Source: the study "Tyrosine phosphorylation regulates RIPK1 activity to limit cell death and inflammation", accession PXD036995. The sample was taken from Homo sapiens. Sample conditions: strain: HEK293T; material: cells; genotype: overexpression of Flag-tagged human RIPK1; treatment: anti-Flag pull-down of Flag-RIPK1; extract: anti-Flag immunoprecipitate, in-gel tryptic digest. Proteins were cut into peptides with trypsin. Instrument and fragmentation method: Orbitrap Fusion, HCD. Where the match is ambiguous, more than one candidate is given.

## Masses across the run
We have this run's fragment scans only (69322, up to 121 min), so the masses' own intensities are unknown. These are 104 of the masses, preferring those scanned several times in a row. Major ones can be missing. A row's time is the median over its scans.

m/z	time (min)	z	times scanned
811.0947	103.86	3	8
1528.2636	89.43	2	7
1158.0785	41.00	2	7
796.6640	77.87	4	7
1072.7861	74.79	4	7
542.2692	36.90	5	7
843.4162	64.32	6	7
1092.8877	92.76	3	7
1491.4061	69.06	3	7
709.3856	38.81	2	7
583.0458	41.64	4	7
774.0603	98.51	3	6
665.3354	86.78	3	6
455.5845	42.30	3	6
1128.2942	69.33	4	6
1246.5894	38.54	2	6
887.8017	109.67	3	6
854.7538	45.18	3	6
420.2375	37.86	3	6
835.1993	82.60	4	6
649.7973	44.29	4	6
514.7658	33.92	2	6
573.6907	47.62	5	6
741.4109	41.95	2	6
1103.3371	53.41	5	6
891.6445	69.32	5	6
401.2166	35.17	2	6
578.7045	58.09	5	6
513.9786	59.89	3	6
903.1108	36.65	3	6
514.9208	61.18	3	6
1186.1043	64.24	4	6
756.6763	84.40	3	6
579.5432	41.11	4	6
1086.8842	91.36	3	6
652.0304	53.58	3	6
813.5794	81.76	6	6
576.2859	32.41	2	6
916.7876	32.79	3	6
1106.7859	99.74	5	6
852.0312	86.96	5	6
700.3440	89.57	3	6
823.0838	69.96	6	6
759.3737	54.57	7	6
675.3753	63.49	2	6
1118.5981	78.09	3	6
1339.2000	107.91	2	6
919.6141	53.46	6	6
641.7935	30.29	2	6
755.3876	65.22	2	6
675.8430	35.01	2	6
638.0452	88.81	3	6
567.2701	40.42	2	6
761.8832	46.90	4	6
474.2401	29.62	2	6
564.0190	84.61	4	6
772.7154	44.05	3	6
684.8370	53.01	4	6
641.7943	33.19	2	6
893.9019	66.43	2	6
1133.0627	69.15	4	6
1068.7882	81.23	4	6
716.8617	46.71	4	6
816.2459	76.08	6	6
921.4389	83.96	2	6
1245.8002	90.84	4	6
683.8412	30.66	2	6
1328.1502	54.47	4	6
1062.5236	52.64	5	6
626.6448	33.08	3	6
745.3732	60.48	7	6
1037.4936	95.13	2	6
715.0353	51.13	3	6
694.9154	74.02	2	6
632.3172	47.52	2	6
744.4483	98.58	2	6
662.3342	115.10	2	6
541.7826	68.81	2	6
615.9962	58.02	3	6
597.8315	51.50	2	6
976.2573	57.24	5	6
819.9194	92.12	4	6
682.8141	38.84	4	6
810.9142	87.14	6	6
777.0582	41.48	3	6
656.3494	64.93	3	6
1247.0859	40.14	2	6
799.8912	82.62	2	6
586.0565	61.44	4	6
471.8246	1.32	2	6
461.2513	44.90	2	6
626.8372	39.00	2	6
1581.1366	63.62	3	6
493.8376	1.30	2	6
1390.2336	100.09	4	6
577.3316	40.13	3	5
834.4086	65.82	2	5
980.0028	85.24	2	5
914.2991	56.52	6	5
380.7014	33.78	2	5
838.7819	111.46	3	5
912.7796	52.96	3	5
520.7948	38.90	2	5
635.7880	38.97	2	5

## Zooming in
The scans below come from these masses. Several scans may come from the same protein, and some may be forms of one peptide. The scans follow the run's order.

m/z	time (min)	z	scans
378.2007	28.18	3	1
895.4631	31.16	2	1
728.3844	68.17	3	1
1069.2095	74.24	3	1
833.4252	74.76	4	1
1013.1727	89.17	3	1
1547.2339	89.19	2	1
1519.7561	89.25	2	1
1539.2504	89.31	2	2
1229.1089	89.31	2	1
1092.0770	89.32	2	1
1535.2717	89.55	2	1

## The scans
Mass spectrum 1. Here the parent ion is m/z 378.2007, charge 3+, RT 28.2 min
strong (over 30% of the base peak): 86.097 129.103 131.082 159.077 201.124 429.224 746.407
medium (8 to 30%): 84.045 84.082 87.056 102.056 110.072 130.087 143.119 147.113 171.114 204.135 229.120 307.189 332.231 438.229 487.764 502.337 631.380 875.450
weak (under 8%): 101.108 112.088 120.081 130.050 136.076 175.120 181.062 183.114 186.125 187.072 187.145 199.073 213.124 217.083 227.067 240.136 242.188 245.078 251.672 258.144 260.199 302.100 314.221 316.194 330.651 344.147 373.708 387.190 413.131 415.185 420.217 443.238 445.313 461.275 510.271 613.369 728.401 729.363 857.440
Suggested sequence: SAVEDEGLKGK
P(correct): 99%
Not ruled out: none close
Source protein: Heat shock 70 kDa protein 1A (HSPA1A, P0DMV8)
Labelled peaks: 147.113 is y(1), 204.135 is y(2), 332.231 is y(3), 445.313 is y(4), 502.337 is y(5), 251.672 is y(5)++, 631.380 is y(6), 316.194 is y(6)++, 746.407 is y(7), 373.708 is y(7)++, 875.450 is y(8), 438.229 is y(8)++, 487.764 is y(9)++, 159.077 is b(2), 258.144 is b(3), 387.190 is b(4), 129.103 is y(1)-H2O, 130.087 is y(1)-NH3, 186.125 is y(2)-H2O, 314.221 is y(3)-H2O, 613.369 is y(6)-H2O, 307.189 is y(6)-H2O++, 728.401 is y(7)-H2O, 857.440 is y(8)-H2O, 429.224 is y(8)-H2O++, 240.136 is b(3)-H2O, 131.082 is a(2), 143.119 is internal AV-CO, 171.114 is internal AV, 187.072 is internal EG, 201.124 is internal VE-CO, 217.083 is internal ED-CO, 227.067 is internal ED-H2O, 229.120 is internal VE, 242.188 is internal LK, 245.078 is internal ED, 302.100 is internal DEG, 344.147 is internal VED, 415.185 is internal AVED, 84.045 is E-H2O immonium, 84.082 is K-NH3 immonium, 86.097 is L/I immonium, 101.108 is K immonium, 102.056 is E immonium

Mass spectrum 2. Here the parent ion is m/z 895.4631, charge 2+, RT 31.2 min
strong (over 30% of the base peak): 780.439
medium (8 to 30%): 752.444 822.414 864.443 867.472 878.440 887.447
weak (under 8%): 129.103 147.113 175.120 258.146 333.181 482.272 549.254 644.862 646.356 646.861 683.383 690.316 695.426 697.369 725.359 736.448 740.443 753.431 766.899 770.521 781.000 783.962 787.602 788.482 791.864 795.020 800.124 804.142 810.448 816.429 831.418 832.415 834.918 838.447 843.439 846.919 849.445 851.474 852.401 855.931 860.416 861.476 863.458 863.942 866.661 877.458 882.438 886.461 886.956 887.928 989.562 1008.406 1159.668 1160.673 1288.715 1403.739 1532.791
Relative to scan 1, this peptide measures about 657.33 Da heavier. Recurring here: that scan's b(3) and y(1). Shifted by that mass, divided by the ion's charge: scan 1's y(2) to 861.476 (y(8) here), y(3) to 989.562 (y(9) here), y(5) to 1159.668 (y(11) here), y(6) to 1288.715 (y(12) here), y(6)++ to 644.862 (y(12)++ here).
Suggested sequence: SAVEDEGLKGK(+14.02)ISEADK
P(correct): 65%
Not ruled out: none close
Source protein: Heat shock 70 kDa protein 1A (HSPA1A, P0DMV8), if the peptide is right
Labelled peaks: 147.113 is y(1), 333.181 is y(3), 549.254 is y(5), 861.476 is y(8), 989.562 is y(9), 1159.668 is y(11), 1288.715 is y(12), 644.862 is y(12)++, 1403.739 is y(13), 1532.791 is y(14), 766.899 is y(14)++, 816.429 is y(15)++, 258.146 is b(3), 822.414 is b(16)++, 129.103 is y(1)-H2O, 843.439 is y(16)-NH3++, 886.461 is prec-H2O++, 886.956 is prec-NH3++, 1160.673 is y(11) isotope

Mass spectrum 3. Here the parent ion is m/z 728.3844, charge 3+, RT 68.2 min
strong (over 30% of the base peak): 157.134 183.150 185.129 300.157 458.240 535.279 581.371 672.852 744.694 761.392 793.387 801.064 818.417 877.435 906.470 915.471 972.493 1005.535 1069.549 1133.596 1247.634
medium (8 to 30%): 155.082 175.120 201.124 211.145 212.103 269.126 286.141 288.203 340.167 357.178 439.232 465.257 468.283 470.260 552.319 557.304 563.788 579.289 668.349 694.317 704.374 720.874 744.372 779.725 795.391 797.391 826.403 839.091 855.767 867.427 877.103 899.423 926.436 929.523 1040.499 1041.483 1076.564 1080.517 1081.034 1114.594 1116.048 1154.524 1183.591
Suggested sequence: PIISGLYQGAGGPGPGGFGAQGPK
P(correct): 99%
Not ruled out: none close
Source protein: Heat shock 70 kDa protein 1A (HSPA1A, P0DMV8)
Labelled peaks: 557.304 is y(6), 704.374 is y(7), 761.392 is y(8), 818.417 is y(9), 915.471 is y(10), 458.240 is y(10)++, 972.493 is y(11), 1069.549 is y(12), 535.279 is y(12)++, 563.788 is y(13)++, 1183.591 is y(14), 211.145 is b(2), 468.283 is b(5), 581.371 is b(6), 1114.594 is b(12), 744.372 is y(8)-NH3, 183.150 is a(2), 212.103 is internal GGP, 269.126 is internal GGPG

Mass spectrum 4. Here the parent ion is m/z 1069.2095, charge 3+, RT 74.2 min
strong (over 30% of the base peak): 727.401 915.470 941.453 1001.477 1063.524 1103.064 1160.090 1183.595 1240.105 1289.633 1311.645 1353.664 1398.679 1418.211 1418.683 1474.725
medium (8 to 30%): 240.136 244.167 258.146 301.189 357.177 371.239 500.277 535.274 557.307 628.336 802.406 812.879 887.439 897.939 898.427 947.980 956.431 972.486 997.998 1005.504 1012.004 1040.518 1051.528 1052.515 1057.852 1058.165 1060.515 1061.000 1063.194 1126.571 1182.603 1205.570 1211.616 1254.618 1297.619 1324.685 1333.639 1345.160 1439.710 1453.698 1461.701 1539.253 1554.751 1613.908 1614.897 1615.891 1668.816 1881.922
Suggested sequence: no reliable match

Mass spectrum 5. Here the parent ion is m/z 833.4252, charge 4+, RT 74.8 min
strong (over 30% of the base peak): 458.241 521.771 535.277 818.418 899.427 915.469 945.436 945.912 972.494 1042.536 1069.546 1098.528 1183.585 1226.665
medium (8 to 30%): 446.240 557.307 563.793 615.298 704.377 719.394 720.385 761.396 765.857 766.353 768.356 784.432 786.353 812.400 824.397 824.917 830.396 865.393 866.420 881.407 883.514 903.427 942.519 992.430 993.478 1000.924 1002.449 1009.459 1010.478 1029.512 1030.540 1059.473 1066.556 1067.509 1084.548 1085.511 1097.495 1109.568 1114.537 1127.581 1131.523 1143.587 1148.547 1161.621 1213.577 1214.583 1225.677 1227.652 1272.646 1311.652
Suggested sequence: RKELEQVC(+47.98)NPIISGLYQGAGGPGPGGFGAQGPK
P(correct): 35%
Not ruled out: none close
Source protein: Heat shock 70 kDa protein 1A (HSPA1A, P0DMV8), if the peptide is right
Labelled peaks: 557.307 is y(6), 704.377 is y(7), 761.396 is y(8), 818.418 is y(9), 915.469 is y(10), 458.241 is y(10)++, 972.494 is y(11), 1069.546 is y(12), 535.277 is y(12)++, 563.793 is y(13)++, 1183.585 is y(14), 1311.652 is y(16), 784.432 is b(6), 883.514 is b(7), 1148.547 is b(9), 1131.523 is b(9)-NH3

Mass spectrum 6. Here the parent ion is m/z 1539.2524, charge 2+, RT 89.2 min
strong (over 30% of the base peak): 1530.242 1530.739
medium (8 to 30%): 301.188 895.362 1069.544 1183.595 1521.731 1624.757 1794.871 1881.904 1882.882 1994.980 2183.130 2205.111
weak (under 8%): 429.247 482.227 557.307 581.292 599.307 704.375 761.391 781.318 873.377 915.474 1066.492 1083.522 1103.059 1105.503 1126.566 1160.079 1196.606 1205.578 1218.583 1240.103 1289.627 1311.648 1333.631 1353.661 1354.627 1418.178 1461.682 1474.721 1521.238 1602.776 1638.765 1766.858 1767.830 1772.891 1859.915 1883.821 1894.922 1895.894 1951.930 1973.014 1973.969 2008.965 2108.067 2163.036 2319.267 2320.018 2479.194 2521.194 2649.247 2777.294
Suggested sequence: no reliable match

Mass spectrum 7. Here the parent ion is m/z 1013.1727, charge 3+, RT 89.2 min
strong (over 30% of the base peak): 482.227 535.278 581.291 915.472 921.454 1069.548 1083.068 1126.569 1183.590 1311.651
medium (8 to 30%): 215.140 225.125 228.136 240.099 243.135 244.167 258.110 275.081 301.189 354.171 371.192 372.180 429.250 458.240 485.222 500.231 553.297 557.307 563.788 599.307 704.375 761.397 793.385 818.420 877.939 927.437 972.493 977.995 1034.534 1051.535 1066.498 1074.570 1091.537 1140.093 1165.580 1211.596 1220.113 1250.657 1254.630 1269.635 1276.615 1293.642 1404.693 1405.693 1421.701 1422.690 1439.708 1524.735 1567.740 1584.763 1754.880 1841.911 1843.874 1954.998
Suggested sequence: unassigned

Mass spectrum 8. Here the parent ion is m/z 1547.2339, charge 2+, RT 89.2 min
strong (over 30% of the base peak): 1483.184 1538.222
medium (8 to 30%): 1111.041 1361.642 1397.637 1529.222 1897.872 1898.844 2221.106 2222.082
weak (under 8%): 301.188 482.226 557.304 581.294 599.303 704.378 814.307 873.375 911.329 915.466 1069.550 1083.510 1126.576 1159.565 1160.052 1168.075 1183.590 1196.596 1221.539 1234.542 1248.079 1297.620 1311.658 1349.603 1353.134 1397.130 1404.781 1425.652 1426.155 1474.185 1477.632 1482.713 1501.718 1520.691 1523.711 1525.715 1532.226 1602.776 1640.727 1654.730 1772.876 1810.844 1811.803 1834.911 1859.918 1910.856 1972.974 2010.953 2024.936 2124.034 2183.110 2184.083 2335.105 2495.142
Suggested sequence: unassigned

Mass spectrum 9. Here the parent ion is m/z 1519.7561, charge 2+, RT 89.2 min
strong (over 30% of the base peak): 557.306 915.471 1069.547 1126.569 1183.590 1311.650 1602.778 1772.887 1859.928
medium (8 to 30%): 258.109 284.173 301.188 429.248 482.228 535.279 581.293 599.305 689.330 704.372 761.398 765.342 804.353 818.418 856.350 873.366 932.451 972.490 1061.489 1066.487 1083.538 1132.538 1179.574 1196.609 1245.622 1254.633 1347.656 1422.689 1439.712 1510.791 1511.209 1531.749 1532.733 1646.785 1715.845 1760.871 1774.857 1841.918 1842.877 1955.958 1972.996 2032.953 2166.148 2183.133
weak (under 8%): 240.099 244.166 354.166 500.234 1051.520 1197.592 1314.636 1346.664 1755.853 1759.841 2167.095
Relative to scan 3, the neutral mass is about 855.37 Da heavier. Shared peaks include scan 3's y(6), y(7), y(8), y(9), y(10), y(11), y(12) and y(14). Moved by the same mass: scan 3's b(2) to 1066.487 (b(9) here).
Suggested sequence: ELEQVC(+57.02)N(-17.03)PIISGLYQGAGGPGPGGFGAQGPK
P(correct): 75%
Not ruled out: none close
Source protein: Heat shock 70 kDa protein 1A (HSPA1A, P0DMV8), if the peptide is right
Labelled peaks: 244.166 is y(2), 301.188 is y(3), 429.248 is y(4), 557.306 is y(6), 704.372 is y(7), 761.398 is y(8), 818.418 is y(9), 915.471 is y(10), 972.490 is y(11), 1069.547 is y(12), 1126.569 is y(13), 1183.590 is y(14), 1254.633 is y(15), 1311.650 is y(16), 1439.712 is y(17), 1602.778 is y(18), 1715.845 is y(19), 1772.887 is y(20), 1859.928 is y(21), 1972.996 is y(22), 2183.133 is y(24), 500.234 is b(4), 599.305 is b(5), 856.350 is b(7), 1066.487 is b(9), 1179.574 is b(10), 1422.689 is y(17)-NH3, 1755.853 is y(20)-NH3, 1841.918 is y(21)-H2O, 1842.877 is y(21)-NH3, 1955.958 is y(22)-NH3, 354.166 is b(3)-H2O, 482.228 is b(4)-H2O, 581.293 is b(5)-H2O, 240.099 is internal EQ-H2O, 258.109 is internal EQ

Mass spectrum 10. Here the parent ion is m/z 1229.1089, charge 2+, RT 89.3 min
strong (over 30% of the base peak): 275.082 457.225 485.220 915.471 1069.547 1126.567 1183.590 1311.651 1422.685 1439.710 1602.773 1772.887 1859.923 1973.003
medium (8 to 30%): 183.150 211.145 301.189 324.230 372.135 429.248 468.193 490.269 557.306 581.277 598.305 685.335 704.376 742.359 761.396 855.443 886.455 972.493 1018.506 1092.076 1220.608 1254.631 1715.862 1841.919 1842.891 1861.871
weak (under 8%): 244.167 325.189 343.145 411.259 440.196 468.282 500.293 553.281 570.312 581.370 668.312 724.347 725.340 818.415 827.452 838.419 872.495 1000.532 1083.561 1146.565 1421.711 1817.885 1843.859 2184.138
Against scan 3, the neutral mass is about 274.07 Da heavier. The peaks in common include that scan's y(6), y(7), y(8), y(9), y(10), y(11), y(12) and y(14). Moved by the same mass: that scan's b(2) to 485.220 (b(4) here), b(5) to 742.359 (b(7) here), b(6) to 855.443 (b(8) here).
Suggested sequence: C(+57.02)NPIISGLYQGAGGPGPGGFGAQGPK
P(correct): 99%
Not ruled out: none close
Source protein: Heat shock 70 kDa protein 1A (HSPA1A, P0DMV8)
Labelled peaks: 244.167 is y(2), 301.189 is y(3), 429.248 is y(4), 557.306 is y(6), 704.376 is y(7), 761.396 is y(8), 818.415 is y(9), 915.471 is y(10), 972.493 is y(11), 1069.547 is y(12), 1126.567 is y(13), 1183.590 is y(14), 1254.631 is y(15), 1311.651 is y(16), 1439.710 is y(17), 1602.773 is y(18), 1715.862 is y(19), 1772.887 is y(20), 1859.923 is y(21), 1973.003 is y(22), 1092.076 is y(24)++, 275.082 is b(2), 372.135 is b(3), 485.220 is b(4), 598.305 is b(5), 685.335 is b(6), 742.359 is b(7), 855.443 is b(8), 1018.506 is b(9), 1146.565 is b(10), 1422.685 is y(17)-NH3, 1842.891 is y(21)-NH3, 1083.561 is y(24)-NH3++, 468.193 is b(4)-NH3, 581.277 is b(5)-NH3, 668.312 is b(6)-NH3, 724.347 is b(7)-H2O, 838.419 is b(8)-NH3, 457.225 is a(4), 570.312 is a(5), 827.452 is a(8), 183.150 is internal PI-CO, 211.145 is internal PI, 324.230 is internal PII, 325.189 is internal NPI, 411.259 is internal PIIS, 468.282 is internal PIISG, 581.370 is internal PIISGL

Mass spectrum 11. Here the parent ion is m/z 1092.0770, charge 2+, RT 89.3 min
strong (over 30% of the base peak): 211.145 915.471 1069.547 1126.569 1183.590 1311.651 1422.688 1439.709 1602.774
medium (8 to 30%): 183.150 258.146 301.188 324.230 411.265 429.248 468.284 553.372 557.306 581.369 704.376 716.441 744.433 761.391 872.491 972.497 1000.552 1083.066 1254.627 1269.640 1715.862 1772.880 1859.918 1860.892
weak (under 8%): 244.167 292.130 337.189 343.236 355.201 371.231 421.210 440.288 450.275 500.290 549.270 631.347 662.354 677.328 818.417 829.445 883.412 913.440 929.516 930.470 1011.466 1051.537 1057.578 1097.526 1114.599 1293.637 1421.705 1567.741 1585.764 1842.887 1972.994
The same neutral mass as scan 3, at another charge, but 21 min later. The peaks in common include scan 3's y(6), y(7), y(8), y(9), y(10), y(11), y(12) and y(14).
Suggested sequence: PIISGLYQGAGGPGPGGFGAQGPK
P(correct): 99%
Not ruled out: none close
Source protein: Heat shock 70 kDa protein 1A (HSPA1A, P0DMV8)
Labelled peaks: 244.167 is y(2), 301.188 is y(3), 429.248 is y(4), 500.290 is y(5), 557.306 is y(6), 704.376 is y(7), 761.391 is y(8), 818.417 is y(9), 915.471 is y(10), 972.497 is y(11), 1069.547 is y(12), 1126.569 is y(13), 1183.590 is y(14), 1254.627 is y(15), 1311.651 is y(16), 1439.709 is y(17), 1602.774 is y(18), 1715.862 is y(19), 1772.880 is y(20), 1859.918 is y(21), 1972.994 is y(22), 211.145 is b(2), 324.230 is b(3), 411.265 is b(4), 468.284 is b(5), 581.369 is b(6), 744.433 is b(7), 872.491 is b(8), 929.516 is b(9), 1000.552 is b(10), 1057.578 is b(11), 1114.599 is b(12), 1422.688 is y(17)-NH3, 1842.887 is y(21)-NH3, 450.275 is b(5)-H2O, 183.150 is a(2), 440.288 is a(5), 553.372 is a(6), 716.441 is a(7), 1083.066 is prec-H2O++, 258.146 is internal ISG, 292.130 is internal YQ, 371.231 is internal IISG, 421.210 is internal SGLY

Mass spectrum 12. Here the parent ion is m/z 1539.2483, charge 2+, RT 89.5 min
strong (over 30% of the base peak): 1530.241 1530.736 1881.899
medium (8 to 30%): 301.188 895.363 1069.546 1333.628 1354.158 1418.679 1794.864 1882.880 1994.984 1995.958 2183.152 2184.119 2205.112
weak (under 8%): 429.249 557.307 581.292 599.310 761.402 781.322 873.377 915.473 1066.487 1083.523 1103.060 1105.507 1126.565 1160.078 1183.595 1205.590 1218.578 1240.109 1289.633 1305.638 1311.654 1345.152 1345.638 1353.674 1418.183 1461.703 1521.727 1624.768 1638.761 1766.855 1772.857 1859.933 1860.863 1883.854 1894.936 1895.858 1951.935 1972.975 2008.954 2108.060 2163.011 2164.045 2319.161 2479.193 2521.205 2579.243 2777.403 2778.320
Suggested sequence: unassigned

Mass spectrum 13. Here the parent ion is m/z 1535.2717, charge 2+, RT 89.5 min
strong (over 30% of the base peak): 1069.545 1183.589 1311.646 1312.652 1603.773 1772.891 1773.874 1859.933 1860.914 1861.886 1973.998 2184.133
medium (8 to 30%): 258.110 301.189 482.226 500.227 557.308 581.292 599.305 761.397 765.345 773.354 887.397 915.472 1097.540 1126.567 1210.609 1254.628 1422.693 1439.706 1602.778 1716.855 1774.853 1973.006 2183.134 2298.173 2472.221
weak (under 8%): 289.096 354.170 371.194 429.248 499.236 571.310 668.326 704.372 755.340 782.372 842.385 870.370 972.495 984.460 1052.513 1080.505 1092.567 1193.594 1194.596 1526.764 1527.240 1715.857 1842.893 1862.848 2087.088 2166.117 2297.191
Against scan 10, the neutral mass is about 612.33 Da heavier. Shared peaks include that scan's y(15), y(16), y(17), y(18), y(19), y(20), y(21) and y(22). Shifted by that mass: scan 10's b(2) to 887.397 (b(7) here), b(3) to 984.460 (b(8) here), b(4) to 1097.540 (b(9) here), b(5) to 1210.609 (b(10) here).
Suggested sequence: ELEQVC(+71.04)NPIISGLYQGAGGPGPGGFGAQGPK
P(correct): 90%
Not ruled out: none close
Source protein: Heat shock 70 kDa protein 1A (HSPA1A, P0DMV8)
Labelled peaks: 301.189 is y(3), 429.248 is y(4), 557.308 is y(6), 704.372 is y(7), 761.397 is y(8), 915.472 is y(10), 972.495 is y(11), 1069.545 is y(12), 1126.567 is y(13), 1183.589 is y(14), 1254.628 is y(15), 1311.646 is y(16), 1439.706 is y(17), 1602.778 is y(18), 1715.857 is y(19), 1772.891 is y(20), 1859.933 is y(21), 1973.006 is y(22), 2183.134 is y(24), 2297.191 is y(25), 599.305 is b(5), 773.354 is b(6), 887.397 is b(7), 984.460 is b(8), 1097.540 is b(9), 1210.609 is b(10), 1052.513 is y(12)-NH3, 1422.693 is y(17)-NH3, 1842.893 is y(21)-NH3, 2166.117 is y(24)-NH3, 354.170 is b(3)-H2O, 482.226 is b(4)-H2O, 581.292 is b(5)-H2O, 755.340 is b(6)-H2O, 870.370 is b(7)-NH3, 1080.505 is b(9)-NH3, 1193.594 is b(10)-NH3, 571.310 is a(5), 1526.764 is prec-NH3++, 258.110 is internal EQ, 289.096 is internal C(+71.04)N, 371.194 is internal LEQ, 499.236 is internal C(+71.04)NPI, 1194.596 is b(10)-NH3 isotope, 1312.652 is y(16) isotope, 1603.773 is y(18) isotope, 1716.855 is y(19) isotope, 1973.998 is y(22) isotope, 2184.133 is y(24) isotope

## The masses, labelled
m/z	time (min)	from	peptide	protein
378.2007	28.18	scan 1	SAVEDEGLKGK	HSPA1A
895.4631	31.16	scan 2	SAVEDEGLKGK(+14.02)ISEADK (uncertain)	HSPA1A, if the peptide is right
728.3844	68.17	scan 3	PIISGLYQGAGGPGPGGFGAQGPK	HSPA1A
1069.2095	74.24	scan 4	unlabelled	-
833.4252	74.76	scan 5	RKELEQVC(+47.98)NPIISGLYQGAGGPGPGGFGAQGPK (only a guess)	HSPA1A, if the peptide is right
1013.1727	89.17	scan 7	unlabelled	-
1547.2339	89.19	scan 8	unlabelled	-
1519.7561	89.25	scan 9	ELEQVC(+57.02)N(-17.03)PIISGLYQGAGGPGPGGFGAQGPK (uncertain)	HSPA1A, if the peptide is right
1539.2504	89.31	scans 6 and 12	unlabelled	-
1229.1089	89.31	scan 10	C(+57.02)NPIISGLYQGAGGPGPGGFGAQGPK	HSPA1A
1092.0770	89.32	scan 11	PIISGLYQGAGGPGPGGFGAQGPK	HSPA1A
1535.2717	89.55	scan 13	ELEQVC(+71.04)NPIISGLYQGAGGPGPGGFGAQGPK	HSPA1A

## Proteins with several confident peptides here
- Scans 1, 3, 10, 11 and 13: 4 peptides of Heat shock 70 kDa protein 1A (HSPA1A, P0DMV8). These scans cover residues 551-561 and 598-628 of its 641 residues. Scans 2, 5 and 9 may belong here too.